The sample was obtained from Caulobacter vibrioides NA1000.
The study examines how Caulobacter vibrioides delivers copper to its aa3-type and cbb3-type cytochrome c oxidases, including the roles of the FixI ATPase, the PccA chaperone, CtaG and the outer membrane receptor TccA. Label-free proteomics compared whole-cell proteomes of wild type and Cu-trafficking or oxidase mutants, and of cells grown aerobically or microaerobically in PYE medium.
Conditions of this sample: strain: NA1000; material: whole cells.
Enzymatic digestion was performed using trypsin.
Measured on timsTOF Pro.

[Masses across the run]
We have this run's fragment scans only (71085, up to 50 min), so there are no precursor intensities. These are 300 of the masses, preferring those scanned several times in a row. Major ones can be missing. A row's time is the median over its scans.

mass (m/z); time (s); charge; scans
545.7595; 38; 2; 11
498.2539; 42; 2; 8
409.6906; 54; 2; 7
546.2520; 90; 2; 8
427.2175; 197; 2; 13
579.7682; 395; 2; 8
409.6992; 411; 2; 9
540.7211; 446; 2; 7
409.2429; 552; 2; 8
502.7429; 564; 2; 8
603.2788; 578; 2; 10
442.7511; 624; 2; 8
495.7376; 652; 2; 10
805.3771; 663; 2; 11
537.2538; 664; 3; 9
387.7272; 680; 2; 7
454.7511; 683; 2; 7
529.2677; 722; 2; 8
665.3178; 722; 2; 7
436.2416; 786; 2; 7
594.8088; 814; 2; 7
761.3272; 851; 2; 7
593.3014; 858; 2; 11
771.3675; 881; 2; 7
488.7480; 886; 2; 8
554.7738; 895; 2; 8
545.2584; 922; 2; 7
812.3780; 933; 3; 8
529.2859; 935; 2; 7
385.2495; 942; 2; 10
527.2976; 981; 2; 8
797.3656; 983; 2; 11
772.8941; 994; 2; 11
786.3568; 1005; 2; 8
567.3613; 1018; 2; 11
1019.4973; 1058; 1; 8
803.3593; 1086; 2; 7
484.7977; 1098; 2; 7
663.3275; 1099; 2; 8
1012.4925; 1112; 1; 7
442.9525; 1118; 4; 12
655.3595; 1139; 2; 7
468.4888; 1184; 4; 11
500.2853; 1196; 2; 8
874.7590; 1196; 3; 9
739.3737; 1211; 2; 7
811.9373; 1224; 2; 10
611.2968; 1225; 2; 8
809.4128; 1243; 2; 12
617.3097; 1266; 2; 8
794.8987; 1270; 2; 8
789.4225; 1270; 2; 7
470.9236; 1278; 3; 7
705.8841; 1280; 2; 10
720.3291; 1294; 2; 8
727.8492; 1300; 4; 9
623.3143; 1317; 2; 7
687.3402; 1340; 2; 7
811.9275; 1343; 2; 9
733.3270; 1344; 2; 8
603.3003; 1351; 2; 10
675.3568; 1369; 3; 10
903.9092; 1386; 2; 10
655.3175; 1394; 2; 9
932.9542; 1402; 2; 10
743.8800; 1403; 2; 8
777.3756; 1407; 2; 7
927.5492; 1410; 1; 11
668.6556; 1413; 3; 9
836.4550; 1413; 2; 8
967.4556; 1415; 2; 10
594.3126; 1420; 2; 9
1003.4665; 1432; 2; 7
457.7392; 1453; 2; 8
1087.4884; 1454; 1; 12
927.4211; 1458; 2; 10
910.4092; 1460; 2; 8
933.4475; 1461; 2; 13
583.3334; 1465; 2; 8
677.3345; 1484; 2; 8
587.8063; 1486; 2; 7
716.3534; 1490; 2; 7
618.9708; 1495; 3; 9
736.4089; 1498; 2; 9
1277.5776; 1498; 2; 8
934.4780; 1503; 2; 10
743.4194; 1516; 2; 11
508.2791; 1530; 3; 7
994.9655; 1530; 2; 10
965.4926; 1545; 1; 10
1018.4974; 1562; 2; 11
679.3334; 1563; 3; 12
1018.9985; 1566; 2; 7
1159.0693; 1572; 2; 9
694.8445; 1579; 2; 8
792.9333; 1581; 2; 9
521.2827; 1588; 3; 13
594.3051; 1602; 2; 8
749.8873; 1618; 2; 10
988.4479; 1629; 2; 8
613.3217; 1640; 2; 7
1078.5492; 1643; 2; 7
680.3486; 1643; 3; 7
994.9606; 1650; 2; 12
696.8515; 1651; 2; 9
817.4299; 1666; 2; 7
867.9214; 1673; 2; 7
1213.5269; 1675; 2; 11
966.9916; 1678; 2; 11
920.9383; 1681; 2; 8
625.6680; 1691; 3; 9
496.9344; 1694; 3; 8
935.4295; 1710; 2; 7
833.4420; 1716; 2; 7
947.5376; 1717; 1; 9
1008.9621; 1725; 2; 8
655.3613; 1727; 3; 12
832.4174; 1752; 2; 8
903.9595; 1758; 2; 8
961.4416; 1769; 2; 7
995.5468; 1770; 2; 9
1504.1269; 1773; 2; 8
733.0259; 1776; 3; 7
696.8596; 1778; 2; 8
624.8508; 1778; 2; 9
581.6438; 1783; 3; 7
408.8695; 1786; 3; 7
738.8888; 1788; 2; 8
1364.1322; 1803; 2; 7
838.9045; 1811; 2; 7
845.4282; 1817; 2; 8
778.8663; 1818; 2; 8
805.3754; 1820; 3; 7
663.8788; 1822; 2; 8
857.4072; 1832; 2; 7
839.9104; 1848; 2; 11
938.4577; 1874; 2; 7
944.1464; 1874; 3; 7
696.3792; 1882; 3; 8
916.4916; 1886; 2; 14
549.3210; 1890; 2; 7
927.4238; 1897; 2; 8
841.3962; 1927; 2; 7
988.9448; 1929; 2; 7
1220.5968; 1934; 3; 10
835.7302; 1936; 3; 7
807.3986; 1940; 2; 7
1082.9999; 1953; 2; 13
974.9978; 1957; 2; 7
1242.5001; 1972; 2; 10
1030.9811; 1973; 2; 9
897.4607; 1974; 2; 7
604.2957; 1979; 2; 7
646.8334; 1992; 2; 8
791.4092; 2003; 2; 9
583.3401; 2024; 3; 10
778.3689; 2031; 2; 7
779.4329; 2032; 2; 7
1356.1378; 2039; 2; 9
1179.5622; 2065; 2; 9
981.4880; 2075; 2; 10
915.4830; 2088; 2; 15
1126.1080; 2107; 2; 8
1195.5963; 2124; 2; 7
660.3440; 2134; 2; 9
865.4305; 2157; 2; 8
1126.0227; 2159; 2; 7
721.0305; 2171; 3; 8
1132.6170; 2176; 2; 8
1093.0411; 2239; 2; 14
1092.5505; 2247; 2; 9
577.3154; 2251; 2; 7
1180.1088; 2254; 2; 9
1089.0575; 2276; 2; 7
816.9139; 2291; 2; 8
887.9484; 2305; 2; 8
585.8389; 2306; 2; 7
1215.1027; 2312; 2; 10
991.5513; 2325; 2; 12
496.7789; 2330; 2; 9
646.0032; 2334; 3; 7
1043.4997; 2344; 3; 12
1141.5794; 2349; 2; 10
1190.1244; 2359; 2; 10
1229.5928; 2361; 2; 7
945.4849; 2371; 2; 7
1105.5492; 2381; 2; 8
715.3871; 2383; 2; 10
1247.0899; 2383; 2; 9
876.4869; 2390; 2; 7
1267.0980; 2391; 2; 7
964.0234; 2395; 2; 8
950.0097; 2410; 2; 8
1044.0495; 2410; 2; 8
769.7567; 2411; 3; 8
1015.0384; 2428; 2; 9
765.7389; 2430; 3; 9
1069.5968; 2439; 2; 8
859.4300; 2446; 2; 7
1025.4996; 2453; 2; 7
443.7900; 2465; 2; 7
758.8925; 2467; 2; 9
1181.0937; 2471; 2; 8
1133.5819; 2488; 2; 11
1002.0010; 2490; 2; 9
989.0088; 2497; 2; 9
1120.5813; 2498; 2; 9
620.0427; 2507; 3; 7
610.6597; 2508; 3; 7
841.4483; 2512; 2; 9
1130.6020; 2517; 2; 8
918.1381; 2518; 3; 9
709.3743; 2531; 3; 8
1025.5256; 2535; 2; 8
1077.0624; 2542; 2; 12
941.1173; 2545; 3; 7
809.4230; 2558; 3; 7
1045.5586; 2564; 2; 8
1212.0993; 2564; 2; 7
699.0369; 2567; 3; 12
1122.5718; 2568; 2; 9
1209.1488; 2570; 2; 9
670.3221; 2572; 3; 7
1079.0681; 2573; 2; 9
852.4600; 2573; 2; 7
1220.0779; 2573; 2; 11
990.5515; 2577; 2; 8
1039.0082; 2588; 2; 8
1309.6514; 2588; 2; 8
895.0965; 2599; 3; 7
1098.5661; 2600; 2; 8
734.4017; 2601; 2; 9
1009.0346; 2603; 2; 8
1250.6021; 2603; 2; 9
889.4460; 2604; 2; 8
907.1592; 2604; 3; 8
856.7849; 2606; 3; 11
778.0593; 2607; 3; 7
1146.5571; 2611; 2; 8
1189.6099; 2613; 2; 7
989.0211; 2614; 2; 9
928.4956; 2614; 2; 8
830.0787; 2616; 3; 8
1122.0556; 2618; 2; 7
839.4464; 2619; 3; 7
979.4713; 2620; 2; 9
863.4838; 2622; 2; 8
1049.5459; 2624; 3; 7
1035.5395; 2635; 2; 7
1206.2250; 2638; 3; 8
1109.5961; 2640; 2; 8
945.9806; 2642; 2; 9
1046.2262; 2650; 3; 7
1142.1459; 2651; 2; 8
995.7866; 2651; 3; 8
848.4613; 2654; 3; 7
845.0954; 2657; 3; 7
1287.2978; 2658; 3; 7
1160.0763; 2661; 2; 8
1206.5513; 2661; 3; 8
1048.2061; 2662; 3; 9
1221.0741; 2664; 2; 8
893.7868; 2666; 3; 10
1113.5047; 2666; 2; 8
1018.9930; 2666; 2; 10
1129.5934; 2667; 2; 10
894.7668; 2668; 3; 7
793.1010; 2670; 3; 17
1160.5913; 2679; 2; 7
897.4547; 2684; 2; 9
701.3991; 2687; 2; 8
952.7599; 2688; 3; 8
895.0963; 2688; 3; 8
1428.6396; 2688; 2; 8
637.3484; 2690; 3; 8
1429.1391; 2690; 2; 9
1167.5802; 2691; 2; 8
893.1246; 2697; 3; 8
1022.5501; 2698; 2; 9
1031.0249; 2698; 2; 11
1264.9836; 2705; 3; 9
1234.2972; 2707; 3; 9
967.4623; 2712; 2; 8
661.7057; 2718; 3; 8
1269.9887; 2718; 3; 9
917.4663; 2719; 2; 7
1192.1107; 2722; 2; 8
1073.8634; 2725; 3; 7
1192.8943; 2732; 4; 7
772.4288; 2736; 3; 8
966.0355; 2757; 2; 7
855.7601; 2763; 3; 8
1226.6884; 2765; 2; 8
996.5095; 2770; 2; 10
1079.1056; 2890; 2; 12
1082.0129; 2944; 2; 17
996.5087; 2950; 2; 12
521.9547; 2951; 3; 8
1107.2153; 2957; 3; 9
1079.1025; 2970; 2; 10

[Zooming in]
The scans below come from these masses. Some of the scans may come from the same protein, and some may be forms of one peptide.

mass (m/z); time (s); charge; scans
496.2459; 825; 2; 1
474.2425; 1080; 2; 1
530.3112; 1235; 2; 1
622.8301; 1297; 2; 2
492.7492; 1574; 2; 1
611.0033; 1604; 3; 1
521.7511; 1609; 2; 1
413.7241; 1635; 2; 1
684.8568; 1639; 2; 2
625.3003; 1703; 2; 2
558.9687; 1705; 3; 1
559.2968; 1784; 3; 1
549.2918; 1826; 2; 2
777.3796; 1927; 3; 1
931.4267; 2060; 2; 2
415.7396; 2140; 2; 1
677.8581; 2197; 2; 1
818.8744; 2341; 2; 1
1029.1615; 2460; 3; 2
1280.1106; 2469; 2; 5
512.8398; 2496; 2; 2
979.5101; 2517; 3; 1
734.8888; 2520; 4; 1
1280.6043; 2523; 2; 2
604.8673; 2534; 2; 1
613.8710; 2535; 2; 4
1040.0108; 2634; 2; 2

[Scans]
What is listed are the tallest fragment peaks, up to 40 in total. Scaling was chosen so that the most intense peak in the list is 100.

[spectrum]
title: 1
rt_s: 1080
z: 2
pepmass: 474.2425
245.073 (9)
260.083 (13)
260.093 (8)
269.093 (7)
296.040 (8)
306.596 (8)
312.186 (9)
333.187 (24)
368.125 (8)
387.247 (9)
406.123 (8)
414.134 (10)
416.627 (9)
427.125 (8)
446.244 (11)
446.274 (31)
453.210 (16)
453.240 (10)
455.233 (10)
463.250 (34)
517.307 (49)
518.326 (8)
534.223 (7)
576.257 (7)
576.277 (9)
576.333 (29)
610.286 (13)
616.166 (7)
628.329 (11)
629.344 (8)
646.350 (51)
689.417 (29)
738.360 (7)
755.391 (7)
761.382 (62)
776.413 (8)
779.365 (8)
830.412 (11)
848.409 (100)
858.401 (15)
Best match: VSDEALSAR (prob. 0.99)
From: Arginine--tRNA ligase (argS, B8H4W0)
Assignments:
333.187 y3 +SAR
446.274 y4 +L
517.307 y5 +A
646.350 y6 +E
761.382 y7 +D
848.409 y8 +S

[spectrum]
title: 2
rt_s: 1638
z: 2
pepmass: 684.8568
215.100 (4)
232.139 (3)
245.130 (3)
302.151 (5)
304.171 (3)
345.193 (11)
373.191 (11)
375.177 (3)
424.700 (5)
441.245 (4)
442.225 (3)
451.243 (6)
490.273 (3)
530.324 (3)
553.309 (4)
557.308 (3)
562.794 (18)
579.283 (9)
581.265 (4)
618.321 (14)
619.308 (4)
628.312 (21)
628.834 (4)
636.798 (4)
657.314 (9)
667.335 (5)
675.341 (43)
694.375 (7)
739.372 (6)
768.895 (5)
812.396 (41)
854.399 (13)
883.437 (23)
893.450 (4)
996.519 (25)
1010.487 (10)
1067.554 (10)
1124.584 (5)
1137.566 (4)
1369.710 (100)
Best match: LMGALAHGGTLDGR (prob. 0.99)
From: Beta-lactamase class C family protein (CCNA_00255, A0A0H3C4U3)
Assignments:
232.139 y2 +GR
618.321 y6
675.341 y7 +G
812.396 y8 +H
883.437 y9 +A
442.225 y9^2
996.519 y10 +L
1067.554 y11 +A
1124.584 y12 +G
562.794 y12^2
628.312 y13^2 +M
245.130 b2 +LM
302.151 b3 +G
373.191 b4 +A
557.308 b6 +LA
694.375 b7 +H
1137.566 b12
619.308 y13-H2O^2
345.193 a4

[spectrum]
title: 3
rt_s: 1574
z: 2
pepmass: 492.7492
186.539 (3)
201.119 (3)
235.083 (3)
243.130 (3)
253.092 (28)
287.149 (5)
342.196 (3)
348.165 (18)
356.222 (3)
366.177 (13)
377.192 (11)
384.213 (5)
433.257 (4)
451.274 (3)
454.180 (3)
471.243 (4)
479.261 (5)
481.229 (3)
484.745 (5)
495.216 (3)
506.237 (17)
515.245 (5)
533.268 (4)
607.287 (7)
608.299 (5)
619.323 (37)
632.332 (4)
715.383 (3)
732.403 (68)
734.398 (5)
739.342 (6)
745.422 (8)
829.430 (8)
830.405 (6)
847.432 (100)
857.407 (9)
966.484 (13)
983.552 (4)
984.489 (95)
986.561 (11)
Best match: HDLIEMAR (prob. 0.99)
From: Arginine--tRNA ligase (argS, B8H4W0)
Assignments:
377.192 y3 +MAR
506.237 y4 +E
619.323 y5 +I
732.403 y6 +L
847.432 y7 +D
253.092 b2 +HD
366.177 b3 +L
479.261 b4 +I
608.299 b5 +E
739.342 b6 +M
715.383 y6-NH3
829.430 y7-H2O
830.405 y7-NH3
235.083 b2-H2O
348.165 b3-H2O
984.489 precursor
471.243 internal DLIE

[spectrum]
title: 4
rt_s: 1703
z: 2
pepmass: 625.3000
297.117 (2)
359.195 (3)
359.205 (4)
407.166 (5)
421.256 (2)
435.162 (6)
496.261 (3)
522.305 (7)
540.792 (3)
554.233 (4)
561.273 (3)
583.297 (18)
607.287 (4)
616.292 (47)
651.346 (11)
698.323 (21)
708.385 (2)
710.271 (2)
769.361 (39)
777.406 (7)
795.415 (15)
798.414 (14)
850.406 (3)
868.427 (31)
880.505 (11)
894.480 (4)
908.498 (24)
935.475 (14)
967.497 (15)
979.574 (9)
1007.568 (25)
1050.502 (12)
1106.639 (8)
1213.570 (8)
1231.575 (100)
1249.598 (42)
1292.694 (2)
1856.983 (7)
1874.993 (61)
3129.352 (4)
Best match: QADHFETVFR (prob. 0.99)
From: Arginine--tRNA ligase (argS, B8H4W0)
Assignments:
421.256 y3 +VFR
522.305 y4 +T
651.346 y5 +E
798.414 y6 +F
935.475 y7 +H
1050.502 y8 +D
561.273 y9^2 +A
297.117 b3-H2O
435.162 b4-NH3
616.292 precursor-H2O^2
1249.598 precursor
Probably co-isolated: KRPYYSIVVADSHSPR (3+), giving y3 359.205, y4 496.261, y5 583.297, y6 698.323, b5 708.385, y7 769.361, b6 795.415, y8 868.427, b7 908.498, y9 967.497, b8 1007.568, b9 1106.639, b11 1292.694

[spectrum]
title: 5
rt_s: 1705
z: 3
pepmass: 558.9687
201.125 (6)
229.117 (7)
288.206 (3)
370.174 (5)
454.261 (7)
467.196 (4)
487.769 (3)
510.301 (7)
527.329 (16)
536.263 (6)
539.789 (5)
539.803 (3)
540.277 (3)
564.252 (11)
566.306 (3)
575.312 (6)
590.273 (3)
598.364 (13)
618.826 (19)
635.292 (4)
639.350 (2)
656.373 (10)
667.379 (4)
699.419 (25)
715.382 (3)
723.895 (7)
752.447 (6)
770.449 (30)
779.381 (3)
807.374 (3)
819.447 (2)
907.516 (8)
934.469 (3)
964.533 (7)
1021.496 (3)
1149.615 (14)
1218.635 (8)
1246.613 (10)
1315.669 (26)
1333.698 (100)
Best match: VEIPSANGHATAPALAR (prob. 0.99)
From: Beta-lactamase class C family protein (CCNA_00255, A0A0H3C4U3)
Assignments:
527.329 y5
598.364 y6 +A
699.419 y7 +T
770.449 y8 +A
907.516 y9 +H
454.261 y9^2
964.533 y10 +G
539.789 y11^2 +N
1149.615 y12 +A
575.312 y12^2
618.826 y13^2 +S
1333.698 y14 +P
723.895 y15^2 +I
229.117 b2 +VE
715.382 b15^2
510.301 y5-NH3
752.447 y8-H2O
566.306 y12-H2O^2
1218.635 y13-H2O
1315.669 y14-H2O
201.125 a2
370.174 internal PSAN
564.252 internal PSANGH

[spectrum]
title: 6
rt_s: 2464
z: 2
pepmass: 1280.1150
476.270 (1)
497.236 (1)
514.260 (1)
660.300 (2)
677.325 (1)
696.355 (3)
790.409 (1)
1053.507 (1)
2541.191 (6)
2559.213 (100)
Best match: QSGQLYLGDNETSIDELGYDITK (prob. 0.90)
From: TonB accessory protein exbD (exbD, A0A0H3C9Q8)
Assignments:
476.270 y4
696.355 y6 +GY
1053.507 y9 +DEL
514.260 b5
677.325 b6 +Y
790.409 b7 +L
497.236 b5-NH3
660.300 b6-NH3
2559.213 precursor

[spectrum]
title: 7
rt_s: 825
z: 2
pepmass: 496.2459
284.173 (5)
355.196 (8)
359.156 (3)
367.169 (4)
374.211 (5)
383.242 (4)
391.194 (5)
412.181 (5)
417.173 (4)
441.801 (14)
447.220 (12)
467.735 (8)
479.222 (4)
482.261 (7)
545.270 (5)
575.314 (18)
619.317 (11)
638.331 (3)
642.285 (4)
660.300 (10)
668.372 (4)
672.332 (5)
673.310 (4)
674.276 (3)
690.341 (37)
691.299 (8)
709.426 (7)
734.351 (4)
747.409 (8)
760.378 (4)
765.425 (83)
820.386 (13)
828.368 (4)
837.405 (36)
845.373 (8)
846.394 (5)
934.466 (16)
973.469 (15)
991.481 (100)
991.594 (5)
Best match: GPFDKDGQK (prob. 0.99)
From: Quinone oxidoreductase (CCNA_00095, A0A0H3C4H1)
Assignments:
447.220 y4
575.314 y5 +K
690.341 y6 +D
837.405 y7 +F
934.466 y8 +P
467.735 y8^2
417.173 b4
545.270 b5 +K
660.300 b6 +D
845.373 b8 +GQ
672.332 y6-H2O
673.310 y6-NH3
820.386 y7-NH3
642.285 b6-H2O
991.481 precursor
359.156 internal DKD
391.194 internal FDK
Probably co-isolated: KVPGEVVHK (2+), giving y2 284.173, y3 383.242, y6 668.372, b7 709.426, y7 765.425

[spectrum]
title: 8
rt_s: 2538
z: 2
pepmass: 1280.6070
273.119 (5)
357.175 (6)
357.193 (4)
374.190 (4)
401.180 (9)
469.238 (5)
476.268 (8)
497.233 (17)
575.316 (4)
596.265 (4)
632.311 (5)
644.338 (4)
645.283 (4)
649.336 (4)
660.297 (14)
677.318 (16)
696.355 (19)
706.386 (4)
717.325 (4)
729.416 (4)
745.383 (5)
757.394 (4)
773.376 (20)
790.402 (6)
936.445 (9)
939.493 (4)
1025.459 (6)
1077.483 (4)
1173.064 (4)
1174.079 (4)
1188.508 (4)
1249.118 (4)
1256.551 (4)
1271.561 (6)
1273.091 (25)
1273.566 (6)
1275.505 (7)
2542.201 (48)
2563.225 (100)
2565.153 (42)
Best match: QSGQLYLGDNETSIDELGYDITK picked at isotope +1 (prob. 0.55); QSGQLYLGDN[+0.9840]ETSIDELGYDITK (prob. 0.30)
From: TonB accessory protein exbD (exbD, A0A0H3C9Q8)
Assignments, taking the likeliest candidate:
476.268 y4
696.355 y6 +GY
273.119 b3 +QSG
401.180 b4 +Q
677.318 b6 +LY
790.402 b7 +L
497.233 b5-NH3
660.297 b6-NH3
773.376 b7-NH3
1188.508 b11-NH3

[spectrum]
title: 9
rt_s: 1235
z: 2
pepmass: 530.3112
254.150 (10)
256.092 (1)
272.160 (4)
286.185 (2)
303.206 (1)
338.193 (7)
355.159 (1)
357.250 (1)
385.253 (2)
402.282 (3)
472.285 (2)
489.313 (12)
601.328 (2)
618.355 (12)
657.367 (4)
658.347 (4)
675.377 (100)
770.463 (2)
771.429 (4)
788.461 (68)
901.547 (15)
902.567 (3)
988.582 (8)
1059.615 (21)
Best match: ASIIGESVKR (prob. 0.99)
From: Arginine--tRNA ligase (argS, B8H4W0)
Assignments:
402.282 y3 +VKR
489.313 y4 +S
618.355 y5 +E
675.377 y6 +G
338.193 y6^2
788.461 y7 +I
901.547 y8 +I
988.582 y9 +S
272.160 b3 +ASI
286.185 y2-NH3
385.253 y3-NH3
472.285 y4-NH3
601.328 y5-NH3
657.367 y6-H2O
771.429 y7-NH3
254.150 b3-H2O
1059.615 precursor

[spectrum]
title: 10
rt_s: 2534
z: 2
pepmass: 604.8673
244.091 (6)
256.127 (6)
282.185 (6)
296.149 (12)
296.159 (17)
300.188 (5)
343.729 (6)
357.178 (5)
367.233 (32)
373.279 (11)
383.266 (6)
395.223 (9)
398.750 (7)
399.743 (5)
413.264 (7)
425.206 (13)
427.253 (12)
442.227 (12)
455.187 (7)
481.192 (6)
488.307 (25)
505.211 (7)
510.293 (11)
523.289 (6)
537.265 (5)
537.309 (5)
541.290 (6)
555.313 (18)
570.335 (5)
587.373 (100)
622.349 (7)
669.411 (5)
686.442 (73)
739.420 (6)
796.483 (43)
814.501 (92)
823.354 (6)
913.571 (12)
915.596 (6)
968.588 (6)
Best match: [-18.0106]-EIAVQVVDILK (prob. 0.75)
From: Arginine--tRNA ligase (argS, B8H4W0), if the peptide is right
Assignments:
373.279 y3 +ILK
488.307 y4 +D
587.373 y5 +V
686.442 y6 +V
343.729 y6^2
814.501 y7 +Q
913.571 y8 +V
296.159 b3 +[-18.0106]-EIA
395.223 b4 +V
523.289 b5 +Q
622.349 b6 +V
669.411 y6-NH3
796.483 y7-H2O
398.750 y7-H2O^2
367.233 a4
427.253 internal VVDI
442.227 internal QVVD

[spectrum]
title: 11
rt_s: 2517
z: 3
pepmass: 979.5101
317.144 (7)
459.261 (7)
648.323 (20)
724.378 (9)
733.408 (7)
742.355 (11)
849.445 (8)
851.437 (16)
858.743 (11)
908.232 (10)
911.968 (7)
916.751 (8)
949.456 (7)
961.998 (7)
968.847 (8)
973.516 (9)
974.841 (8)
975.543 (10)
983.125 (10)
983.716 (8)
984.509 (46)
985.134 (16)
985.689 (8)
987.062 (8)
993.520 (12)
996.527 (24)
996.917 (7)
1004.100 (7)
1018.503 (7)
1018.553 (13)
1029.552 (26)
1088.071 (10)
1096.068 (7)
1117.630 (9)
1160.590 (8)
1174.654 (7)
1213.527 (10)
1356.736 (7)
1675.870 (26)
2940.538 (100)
Best match: YQFKPTRPFAPGGEVSGVISAVSEGVTR (prob. 0.60)
From: Quinone oxidoreductase (CCNA_00095, A0A0H3C4H1), if the peptide is right
Assignments:
1117.630 y11
1174.654 y12 +G
1018.553 b8
724.378 b13^2
1675.870 b15 +EV
973.516 precursor-H2O^3

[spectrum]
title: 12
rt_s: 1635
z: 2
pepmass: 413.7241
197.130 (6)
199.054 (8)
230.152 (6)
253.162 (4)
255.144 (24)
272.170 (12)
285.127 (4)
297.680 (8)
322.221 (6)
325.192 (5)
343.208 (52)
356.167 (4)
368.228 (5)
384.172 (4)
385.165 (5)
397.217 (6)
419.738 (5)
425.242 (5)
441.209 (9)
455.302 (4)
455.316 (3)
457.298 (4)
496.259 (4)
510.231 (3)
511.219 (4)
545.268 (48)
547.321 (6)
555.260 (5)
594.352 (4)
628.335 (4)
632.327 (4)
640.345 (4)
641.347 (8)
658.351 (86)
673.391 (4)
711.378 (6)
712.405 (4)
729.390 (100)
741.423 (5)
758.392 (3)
Best match: PALSDAPR (prob. 0.99)
From: Protein FlbA (flbA, P21296)
Assignments:
272.170 y2 +PR
343.208 y3 +A
545.268 y5 +SD
658.351 y6 +L
729.390 y7 +A
255.144 y2-NH3
441.209 y4-NH3
640.345 y6-H2O
711.378 y7-H2O

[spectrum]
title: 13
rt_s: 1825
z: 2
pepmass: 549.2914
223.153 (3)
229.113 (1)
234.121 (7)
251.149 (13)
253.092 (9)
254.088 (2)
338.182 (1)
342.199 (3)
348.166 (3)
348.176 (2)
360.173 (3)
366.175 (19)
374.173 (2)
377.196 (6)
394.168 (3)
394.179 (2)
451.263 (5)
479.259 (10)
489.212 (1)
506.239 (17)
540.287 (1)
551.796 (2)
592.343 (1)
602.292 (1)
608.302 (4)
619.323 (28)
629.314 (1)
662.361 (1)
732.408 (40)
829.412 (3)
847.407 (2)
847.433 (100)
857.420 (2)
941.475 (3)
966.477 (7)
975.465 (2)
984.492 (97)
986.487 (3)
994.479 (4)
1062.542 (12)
Against scan 3, the neutral mass is about 113.08 Da heavier. Recurring here: that scan's y3, y4, y5, y6 and y7. Moved by the same mass: scan 3's b2 to 366.175 (b3 here), b3 to 479.259 (b4 here), b4 to 592.343 (b5 here).
Best match: LHDLIEMAR (prob. 0.99)
From: Arginine--tRNA ligase (argS, B8H4W0)
Assignments:
377.196 y3 +MAR
506.239 y4 +E
619.323 y5 +I
732.408 y6 +L
847.433 y7 +D
984.492 y8 +H
251.149 b2 +LH
366.175 b3 +D
479.259 b4 +L
592.343 b5 +I
360.173 y3-NH3
489.212 y4-NH3
602.292 y5-NH3
966.477 y8-H2O
348.166 b3-H2O
223.153 a2
338.182 a3
451.263 a4
540.287 precursor-H2O^2
253.092 internal HD
374.173 internal IEM

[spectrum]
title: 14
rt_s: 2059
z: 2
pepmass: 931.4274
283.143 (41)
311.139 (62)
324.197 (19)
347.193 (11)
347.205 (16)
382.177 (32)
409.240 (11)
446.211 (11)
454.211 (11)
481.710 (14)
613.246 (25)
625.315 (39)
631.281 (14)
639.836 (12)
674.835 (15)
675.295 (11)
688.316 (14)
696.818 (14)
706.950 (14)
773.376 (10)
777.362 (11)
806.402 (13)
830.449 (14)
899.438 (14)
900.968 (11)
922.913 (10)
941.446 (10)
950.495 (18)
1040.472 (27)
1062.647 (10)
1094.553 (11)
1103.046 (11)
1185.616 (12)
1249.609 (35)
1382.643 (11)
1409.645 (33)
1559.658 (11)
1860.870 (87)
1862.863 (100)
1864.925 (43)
Best match: FYAAC[+57.0215]PIM[+15.9949]SADTETLR (prob. 0.90)
From: Arginine--tRNA ligase (argS, B8H4W0)
Assignments:
1249.609 y11
625.315 y11^2
1409.645 y12 +C[+57.0215]
311.139 b2 +FY
382.177 b3 +A
613.246 b5 +AC[+57.0215]
1185.616 y11-CH4SO
696.818 y12-NH3^2
283.143 a2
922.913 precursor-NH3^2
631.281 internal PIM[+15.9949]SAD

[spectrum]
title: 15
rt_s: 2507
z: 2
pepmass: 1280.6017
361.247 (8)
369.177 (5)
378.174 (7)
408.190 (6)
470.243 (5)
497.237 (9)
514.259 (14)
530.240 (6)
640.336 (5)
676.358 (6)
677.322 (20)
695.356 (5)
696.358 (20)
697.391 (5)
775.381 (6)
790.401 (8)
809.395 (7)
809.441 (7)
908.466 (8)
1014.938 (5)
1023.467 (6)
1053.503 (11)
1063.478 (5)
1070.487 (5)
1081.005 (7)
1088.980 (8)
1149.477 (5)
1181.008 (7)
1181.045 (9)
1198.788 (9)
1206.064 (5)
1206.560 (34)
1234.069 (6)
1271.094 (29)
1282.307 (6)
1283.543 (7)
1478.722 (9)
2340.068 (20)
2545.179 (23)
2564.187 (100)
Compared with scan 6, this peptide measures about 0.97 Da heavier. The peaks in common include scan 6's b5, b6, b7, y6 and y9.
Best match: QSGQLYLGDN[+0.9840]ETSIDELGYDITK (prob. 0.55); QSGQLYLGDNETSIDELGYDITK picked at isotope +1 (prob. 0.25)
From: TonB accessory protein exbD (exbD, A0A0H3C9Q8)
Assignments, taking the likeliest candidate:
361.247 y3 +ITK
696.358 y6 +GYD
809.441 y7 +L
1053.503 y9 +DE
514.259 b5
677.322 b6 +Y
790.401 b7 +L
497.237 b5-NH3

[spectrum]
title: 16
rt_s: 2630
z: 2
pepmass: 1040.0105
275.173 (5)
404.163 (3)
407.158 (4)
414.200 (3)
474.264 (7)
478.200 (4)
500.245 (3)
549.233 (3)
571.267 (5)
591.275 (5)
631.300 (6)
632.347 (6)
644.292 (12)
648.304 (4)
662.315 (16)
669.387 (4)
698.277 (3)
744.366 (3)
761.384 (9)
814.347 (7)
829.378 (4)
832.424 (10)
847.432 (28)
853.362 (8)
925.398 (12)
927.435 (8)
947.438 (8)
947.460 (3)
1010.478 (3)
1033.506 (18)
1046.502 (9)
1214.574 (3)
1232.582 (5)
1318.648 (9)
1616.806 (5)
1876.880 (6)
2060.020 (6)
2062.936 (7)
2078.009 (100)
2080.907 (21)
Best match: LAYDQAVADVWPEFAQAGK (prob. 0.99)
From: Beta-lactamase class C family protein (CCNA_00255, A0A0H3C4U3)
Assignments:
275.173 y3 +AGK
474.264 y5 +AQ
847.432 y8 +PEF
1033.506 y9 +W
1318.648 y12 +ADV
1616.806 y15 +QAV
591.275 b5
662.315 b6 +A
761.384 b7 +V
832.424 b8 +A
947.438 b9 +D
1046.502 b10 +V
1232.582 b11 +W
1876.880 y17-H2O
644.292 b6-H2O
744.366 b7-NH3
1214.574 b11-H2O
407.158 internal YDQ
414.200 internal DQAV

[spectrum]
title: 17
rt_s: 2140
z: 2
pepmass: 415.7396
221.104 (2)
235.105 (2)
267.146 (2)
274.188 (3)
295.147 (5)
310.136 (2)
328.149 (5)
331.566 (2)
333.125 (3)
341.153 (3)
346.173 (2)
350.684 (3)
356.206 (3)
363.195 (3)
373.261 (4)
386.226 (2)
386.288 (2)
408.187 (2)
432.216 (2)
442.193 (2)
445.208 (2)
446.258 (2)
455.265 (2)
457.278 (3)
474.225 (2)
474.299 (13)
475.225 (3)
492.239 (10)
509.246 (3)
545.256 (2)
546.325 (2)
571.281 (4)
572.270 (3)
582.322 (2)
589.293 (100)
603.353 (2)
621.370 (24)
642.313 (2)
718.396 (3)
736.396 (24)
Best match: AGVETVVR (prob. 0.75)
From: Sodium:proton exchanger (B7Z12_20855, A0A258CRZ2), if the peptide is right
Assignments:
274.188 y2 +VR
373.261 y3 +V
474.299 y4 +T
603.353 y5 +E
457.278 y4-NH3

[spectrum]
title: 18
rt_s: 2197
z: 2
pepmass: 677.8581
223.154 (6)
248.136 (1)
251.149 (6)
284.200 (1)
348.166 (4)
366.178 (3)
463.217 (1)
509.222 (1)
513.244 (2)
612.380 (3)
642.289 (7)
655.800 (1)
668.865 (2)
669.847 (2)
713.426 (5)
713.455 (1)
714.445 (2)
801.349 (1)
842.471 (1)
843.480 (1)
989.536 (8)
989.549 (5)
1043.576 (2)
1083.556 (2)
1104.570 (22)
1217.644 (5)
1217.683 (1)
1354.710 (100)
Relative to scan 13, the neutral mass is about 257.13 Da heavier. The peaks in common include scan 13's b2 and b3. Shifted by that mass: that scan's y6 to 989.549 (y8 here), y7 to 1104.570 (y9 here).
Best match: LHDLIEMAREK (prob. 0.60)
From: Arginine--tRNA ligase (argS, B8H4W0), if the peptide is right
Assignments:
989.549 y8
1104.570 y9 +D
251.149 b2 +LH
366.178 b3 +D
348.166 b3-H2O
223.154 a2
668.865 precursor-H2O^2
1354.710 precursor

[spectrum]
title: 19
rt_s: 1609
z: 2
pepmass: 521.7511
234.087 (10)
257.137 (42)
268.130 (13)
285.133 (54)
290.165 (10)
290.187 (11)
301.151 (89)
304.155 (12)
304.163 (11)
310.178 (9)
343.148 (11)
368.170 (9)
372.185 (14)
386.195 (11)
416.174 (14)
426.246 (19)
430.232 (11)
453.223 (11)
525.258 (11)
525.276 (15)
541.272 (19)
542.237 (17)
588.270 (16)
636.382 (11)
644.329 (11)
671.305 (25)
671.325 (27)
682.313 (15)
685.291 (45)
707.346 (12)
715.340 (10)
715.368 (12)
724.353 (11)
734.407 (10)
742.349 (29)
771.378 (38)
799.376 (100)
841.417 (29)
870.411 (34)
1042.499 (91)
Best match: unassigned

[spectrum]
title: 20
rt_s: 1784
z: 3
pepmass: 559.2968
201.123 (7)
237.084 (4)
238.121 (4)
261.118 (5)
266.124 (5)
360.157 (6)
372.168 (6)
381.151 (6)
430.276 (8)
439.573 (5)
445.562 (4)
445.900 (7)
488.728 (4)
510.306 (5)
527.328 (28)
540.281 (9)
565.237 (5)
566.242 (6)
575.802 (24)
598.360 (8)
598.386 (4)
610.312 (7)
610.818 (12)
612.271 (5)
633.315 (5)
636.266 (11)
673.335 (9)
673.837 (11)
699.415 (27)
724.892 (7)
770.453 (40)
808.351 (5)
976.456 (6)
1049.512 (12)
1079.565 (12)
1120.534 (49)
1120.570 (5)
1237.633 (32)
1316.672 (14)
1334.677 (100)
Against scan 5, this peptide measures about 0.98 Da heavier. Recurring here: scan 5's y5, y6, y7 and y8. Shifted by that mass, divided by the ion's charge: scan 5's y11^2 to 540.281, y12^2 to 575.802, y14 to 1334.677.
Best match: VEIPSAN[+0.9840]GHATAPALAR (prob. 0.95)
From: Beta-lactamase class C family protein (CCNA_00255, A0A0H3C4U3)
Assignments:
430.276 y4
527.328 y5 +P
598.360 y6 +A
699.415 y7 +T
770.453 y8 +A
1079.565 y11 +N[+0.9840]GH
540.281 y11^2
575.802 y12^2 +A
1237.633 y13 +S
1334.677 y14 +P
445.562 y14^3
510.306 y5-NH3
610.312 y13-H2O^2
1316.672 y14-H2O
201.123 a2
266.124 internal GHA
381.151 internal AN[+0.9840]GH
565.237 internal PSAN[+0.9840]GH
445.900 y14^3 iso1

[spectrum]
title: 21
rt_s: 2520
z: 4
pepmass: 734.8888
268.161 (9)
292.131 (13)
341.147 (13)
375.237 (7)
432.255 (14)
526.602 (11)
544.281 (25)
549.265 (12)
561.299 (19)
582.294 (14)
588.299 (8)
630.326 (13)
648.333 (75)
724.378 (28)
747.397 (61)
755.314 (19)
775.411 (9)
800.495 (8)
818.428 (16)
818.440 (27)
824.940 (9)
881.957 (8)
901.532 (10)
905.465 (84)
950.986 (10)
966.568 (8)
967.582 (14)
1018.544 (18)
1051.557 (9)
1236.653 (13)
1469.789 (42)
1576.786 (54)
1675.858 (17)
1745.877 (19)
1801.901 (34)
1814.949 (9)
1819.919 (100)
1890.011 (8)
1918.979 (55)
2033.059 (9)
Best match: YQFKPTRPFAPGGEVSGVISAVSEGVTR (prob. 0.99)
From: Quinone oxidoreductase (CCNA_00095, A0A0H3C4H1)
Assignments:
375.237 y3 +VTR
432.255 y4 +G
561.299 y5 +E
648.333 y6 +S
747.397 y7 +V
818.440 y8 +A
905.465 y9 +S
292.131 b2 +YQ
1018.544 b8
1236.653 b10 +FA
724.378 b13^2 +PGG
1576.786 b14 +E
1675.858 b15 +V
881.957 b16^2 +S
588.299 b16^3
1819.919 b17 +G
1918.979 b18 +V
544.281 y5-NH3
630.326 y6-H2O
1745.877 b16-NH3
1801.901 b17-H2O
950.986 b18-H2O^2
1051.557 b20-NH3^2
341.147 internal PGGE

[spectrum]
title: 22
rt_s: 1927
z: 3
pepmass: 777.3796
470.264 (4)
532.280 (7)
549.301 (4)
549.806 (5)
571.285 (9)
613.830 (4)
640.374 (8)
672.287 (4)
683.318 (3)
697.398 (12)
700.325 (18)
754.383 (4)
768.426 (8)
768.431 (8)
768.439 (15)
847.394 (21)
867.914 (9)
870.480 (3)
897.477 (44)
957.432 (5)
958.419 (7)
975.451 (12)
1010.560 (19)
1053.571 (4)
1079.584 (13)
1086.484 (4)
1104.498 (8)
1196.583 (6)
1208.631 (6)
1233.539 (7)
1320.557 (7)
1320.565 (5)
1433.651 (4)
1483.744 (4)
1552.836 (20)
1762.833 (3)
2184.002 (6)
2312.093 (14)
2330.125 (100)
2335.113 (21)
Best match: LREAGLGAELSEEQFEDTAHK (prob. 0.99)
From: Arginine--tRNA ligase (argS, B8H4W0)
Assignments:
571.285 y5
700.325 y6 +E
847.394 y7 +F
975.451 y8 +Q
1104.498 y9 +E
1233.539 y10 +E
1320.565 y11 +S
1433.651 y12 +L
470.264 b4
640.374 b6 +GL
697.398 b7 +G
768.439 b8 +A
897.477 b9 +E
1010.560 b10 +L
549.301 b11^2 +S
613.830 b12^2 +E
1483.744 b14 +EQ
2184.002 b20
957.432 y8-H2O
958.419 y8-NH3
1086.484 y9-H2O
1079.584 b11-H2O
1208.631 b12-H2O
2330.125 precursor
549.806 b11^2 iso1

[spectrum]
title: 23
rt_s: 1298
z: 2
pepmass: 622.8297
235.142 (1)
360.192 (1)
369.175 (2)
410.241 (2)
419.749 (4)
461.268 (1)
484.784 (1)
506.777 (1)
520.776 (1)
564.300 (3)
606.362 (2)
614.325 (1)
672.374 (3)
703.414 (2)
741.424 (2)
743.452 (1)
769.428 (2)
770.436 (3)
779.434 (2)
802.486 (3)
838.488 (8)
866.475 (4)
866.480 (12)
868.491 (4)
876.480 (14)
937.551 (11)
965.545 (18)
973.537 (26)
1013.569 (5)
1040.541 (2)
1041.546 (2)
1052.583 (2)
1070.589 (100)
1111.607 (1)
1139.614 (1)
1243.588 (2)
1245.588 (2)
Best match: SSPPPSKPVYVS (prob. 0.99)
From: TonB accessory protein exbD (exbD, A0A0H3C9Q8)
Assignments:
564.300 y5
779.434 y7 +SK
876.480 y8 +P
973.537 y9 +P
1070.589 y10 +P
369.175 b4
1040.541 b10
520.776 b10^2
1139.614 b11 +V
1052.583 y10-H2O
614.325 precursor-NH3^2
360.192 internal PVY
410.241 internal PPSK
606.362 internal PPSKPV
672.374 internal PSKPVY
1041.546 b10 iso1

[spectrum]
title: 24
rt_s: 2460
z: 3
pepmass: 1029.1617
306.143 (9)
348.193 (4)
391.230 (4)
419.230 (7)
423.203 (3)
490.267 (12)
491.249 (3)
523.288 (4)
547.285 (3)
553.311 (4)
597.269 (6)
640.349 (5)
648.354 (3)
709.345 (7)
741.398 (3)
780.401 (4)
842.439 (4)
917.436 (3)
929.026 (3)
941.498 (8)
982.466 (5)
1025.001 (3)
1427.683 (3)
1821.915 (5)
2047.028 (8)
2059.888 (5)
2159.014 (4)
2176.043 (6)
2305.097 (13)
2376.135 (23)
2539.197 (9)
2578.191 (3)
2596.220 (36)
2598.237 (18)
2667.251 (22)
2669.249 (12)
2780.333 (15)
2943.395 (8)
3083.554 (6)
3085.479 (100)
Best match: AAYLAGYAEEGALEHIGFGTMNGADGKPFK (prob. 0.90)
From: Arginine--tRNA ligase (argS, B8H4W0)
Assignments:
391.230 y3 +PFK
2047.028 y20
2176.043 y21 +E
2305.097 y22 +E
2376.135 y23 +A
2539.197 y24 +Y
2596.220 y25 +G
2667.251 y26 +A
2780.333 y27 +L
2943.395 y28 +Y
306.143 b3 +AAY
419.230 b4 +L
490.267 b5 +A
547.285 b6 +G
2159.014 y21-NH3
2578.191 y25-H2O
3085.479 precursor
348.193 internal AYL

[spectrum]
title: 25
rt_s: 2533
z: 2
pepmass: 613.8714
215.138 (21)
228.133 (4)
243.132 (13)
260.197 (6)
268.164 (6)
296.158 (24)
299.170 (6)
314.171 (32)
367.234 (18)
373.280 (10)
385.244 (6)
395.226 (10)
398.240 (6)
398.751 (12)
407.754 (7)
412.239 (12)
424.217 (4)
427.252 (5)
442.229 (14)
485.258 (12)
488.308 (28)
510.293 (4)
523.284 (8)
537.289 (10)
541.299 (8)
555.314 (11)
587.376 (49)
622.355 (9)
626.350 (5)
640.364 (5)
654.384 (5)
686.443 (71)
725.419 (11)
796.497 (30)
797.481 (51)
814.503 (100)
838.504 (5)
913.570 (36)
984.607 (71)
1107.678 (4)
Best match: EIAVQVVDILK (prob. 0.99)
From: Arginine--tRNA ligase (argS, B8H4W0)
Assignments:
260.197 y2 +LK
373.280 y3 +I
488.308 y4 +D
587.376 y5 +V
686.443 y6 +V
814.503 y7 +Q
407.754 y7^2
913.570 y8 +V
984.607 y9 +A
243.132 b2 +EI
314.171 b3 +A
541.299 b5 +VQ
640.364 b6 +V
796.497 y7-H2O
797.481 y7-NH3
398.751 y7-H2O^2
296.158 b3-H2O
395.226 b4-H2O
523.284 b5-H2O
622.355 b6-H2O
215.138 a2
228.133 internal VQ
299.170 internal AVQ
398.240 internal AVQV
427.252 internal VVDI
442.229 internal QVVD

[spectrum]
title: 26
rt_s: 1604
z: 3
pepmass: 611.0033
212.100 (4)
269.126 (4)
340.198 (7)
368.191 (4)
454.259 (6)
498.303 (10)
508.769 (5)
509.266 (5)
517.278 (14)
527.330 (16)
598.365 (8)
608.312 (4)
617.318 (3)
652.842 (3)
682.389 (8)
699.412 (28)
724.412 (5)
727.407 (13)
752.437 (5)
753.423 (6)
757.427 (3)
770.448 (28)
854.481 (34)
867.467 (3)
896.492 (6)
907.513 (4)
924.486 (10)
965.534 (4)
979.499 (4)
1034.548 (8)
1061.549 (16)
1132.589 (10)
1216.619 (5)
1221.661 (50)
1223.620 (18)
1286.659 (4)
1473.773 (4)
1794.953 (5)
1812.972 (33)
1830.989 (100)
Compared with scan 5, the neutral mass is about 156.10 Da heavier. Shared peaks include that scan's y5, y6, y7, y8, y9 and y9^2.
Best match: RVEIPSANGHATAPALAR (prob. 0.99)
From: Beta-lactamase class C family protein (CCNA_00255, A0A0H3C4U3)
Assignments:
527.330 y5
598.365 y6 +A
699.412 y7 +T
770.448 y8 +A
907.513 y9 +H
454.259 y9^2
498.303 b4
682.389 b6 +PS
753.423 b7 +A
867.467 b8 +N
924.486 b9 +G
1061.549 b10 +H
1132.589 b11 +A
617.318 b12^2 +T
652.842 b13^2 +A
752.437 y8-H2O
368.191 b3-NH3
1216.619 b12-NH3
608.312 b12-H2O^2
1286.659 b13-H2O
896.492 a9
1830.989 precursor

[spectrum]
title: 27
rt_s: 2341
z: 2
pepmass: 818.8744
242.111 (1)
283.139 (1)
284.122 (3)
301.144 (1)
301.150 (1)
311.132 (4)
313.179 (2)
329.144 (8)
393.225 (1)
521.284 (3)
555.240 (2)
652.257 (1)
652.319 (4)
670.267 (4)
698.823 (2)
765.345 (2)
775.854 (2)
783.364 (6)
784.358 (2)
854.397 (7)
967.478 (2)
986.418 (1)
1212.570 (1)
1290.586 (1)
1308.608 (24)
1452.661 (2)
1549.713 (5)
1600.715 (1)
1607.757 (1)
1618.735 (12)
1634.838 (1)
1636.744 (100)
Best match: SPGSPEDLAMMQFAR (prob. 0.99)
From: Protein FlbA (flbA, P21296)
Assignments:
393.225 y3 +FAR
521.284 y4 +Q
652.319 y5 +M
967.478 y8 +LAM
1308.608 y11 +PED
1452.661 y13 +GS
1549.713 y14 +P
242.111 b3 +SPG
329.144 b4 +S
555.240 b6 +PE
670.267 b7 +D
783.364 b8 +L
854.397 b9 +A
1290.586 y11-H2O
311.132 b4-H2O
652.257 b7-H2O
765.345 b8-H2O
301.150 a4
1636.744 precursor

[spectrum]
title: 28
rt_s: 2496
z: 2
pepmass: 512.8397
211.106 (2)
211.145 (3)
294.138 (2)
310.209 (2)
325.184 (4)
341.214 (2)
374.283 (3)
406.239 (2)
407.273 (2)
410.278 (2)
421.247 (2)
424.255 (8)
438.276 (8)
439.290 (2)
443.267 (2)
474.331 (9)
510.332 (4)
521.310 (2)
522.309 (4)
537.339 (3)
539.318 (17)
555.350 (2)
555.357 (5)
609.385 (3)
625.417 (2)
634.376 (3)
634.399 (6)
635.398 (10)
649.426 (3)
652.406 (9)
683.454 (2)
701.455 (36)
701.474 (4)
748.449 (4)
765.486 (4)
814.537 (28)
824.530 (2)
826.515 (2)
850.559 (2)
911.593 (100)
Best match: IPLNLTLLK (prob. 0.99)
From: Quinone oxidoreductase (CCNA_00095, A0A0H3C4H1)
Assignments:
474.331 y4
701.455 y6 +NL
814.537 y7 +L
911.593 y8 +P
211.145 b2 +IP
438.276 b4 +LN
652.406 b6 +LT
765.486 b7 +L
683.454 y6-H2O
421.247 b4-NH3
634.399 b6-H2O
748.449 b7-NH3
410.278 a4
539.318 internal PLNLT

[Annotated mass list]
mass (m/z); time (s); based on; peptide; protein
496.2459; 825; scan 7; GPFDKDGQK; Quinone oxidoreductase (A0A0H3C4H1)
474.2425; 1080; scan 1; VSDEALSAR; argS
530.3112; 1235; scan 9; ASIIGESVKR; argS
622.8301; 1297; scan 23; SSPPPSKPVYVS; exbD
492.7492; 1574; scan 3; HDLIEMAR; argS
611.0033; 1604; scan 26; RVEIPSANGHATAPALAR; Beta-lactamase class C family protein (A0A0H3C4U3)
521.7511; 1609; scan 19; unknown; -
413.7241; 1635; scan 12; PALSDAPR; flbA
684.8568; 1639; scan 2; LMGALAHGGTLDGR; Beta-lactamase class C family protein (A0A0H3C4U3)
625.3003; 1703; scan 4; QADHFETVFR; argS
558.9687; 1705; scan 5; VEIPSANGHATAPALAR; Beta-lactamase class C family protein (A0A0H3C4U3)
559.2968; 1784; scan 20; VEIPSAN[+0.9840]GHATAPALAR; Beta-lactamase class C family protein (A0A0H3C4U3)
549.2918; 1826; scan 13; LHDLIEMAR; argS
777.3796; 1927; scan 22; LREAGLGAELSEEQFEDTAHK; argS
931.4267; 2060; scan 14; FYAAC[+57.0215]PIM[+15.9949]SADTETLR; argS
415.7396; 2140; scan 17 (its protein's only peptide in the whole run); AGVETVVR (uncertain); Sodium:proton exchanger (A0A258CRZ2), if the peptide is right (rests on one peptide)
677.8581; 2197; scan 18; LHDLIEMAREK (uncertain); argS, if the peptide is right
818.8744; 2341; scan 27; SPGSPEDLAMMQFAR; flbA
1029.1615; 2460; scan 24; AAYLAGYAEEGALEHIGFGTMNGADGKPFK; argS
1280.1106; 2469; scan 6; QSGQLYLGDNETSIDELGYDITK; exbD
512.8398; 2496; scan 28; IPLNLTLLK; Quinone oxidoreductase (A0A0H3C4H1)
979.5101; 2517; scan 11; YQFKPTRPFAPGGEVSGVISAVSEGVTR (uncertain); Quinone oxidoreductase (A0A0H3C4H1), if the peptide is right
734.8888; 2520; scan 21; YQFKPTRPFAPGGEVSGVISAVSEGVTR; Quinone oxidoreductase (A0A0H3C4H1)
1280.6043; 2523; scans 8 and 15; QSGQLYLGDN[+0.9840]ETSIDELGYDITK (uncertain); exbD
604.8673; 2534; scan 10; [-18.0106]-EIAVQVVDILK (uncertain); argS, if the peptide is right
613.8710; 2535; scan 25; EIAVQVVDILK; argS
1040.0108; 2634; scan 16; LAYDQAVADVWPEFAQAGK; Beta-lactamase class C family protein (A0A0H3C4U3)

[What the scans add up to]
- Scans 1, 3, 4, 9, 13, 14, 22, 24 and 25: 9 peptides of Arginine--tRNA ligase (argS, B8H4W0). These scans cover residues 57-67, 87-95, 136-145, 365-404, 413-421, 428-448 and 556-571 of its 600 residues. Scans 10 and 18 may belong here too.
- Scans 2, 5, 16, 20 and 26: 4 peptides of Beta-lactamase class C family protein (CCNA_00255, A0A0H3C4U3). These scans cover residues 87-105 and 246-277 of its 374 residues.
- Scans 6, 8, 15 and 23: 2 peptides of TonB accessory protein exbD (exbD, A0A0H3C9Q8). These scans cover residues 59-70 and 73-95 of its 144 residues.
- Scans 7, 21 and 28: 3 peptides of Quinone oxidoreductase (CCNA_00095, A0A0H3C4H1). These scans cover residues 51-78, 194-202 and 254-262 of its 332 residues. Scan 11 may belong here too.
- Scans 12 and 27: 2 peptides of Protein FlbA (flbA, P21296). These scans cover residues 256-270 and 293-300 of its 596 residues.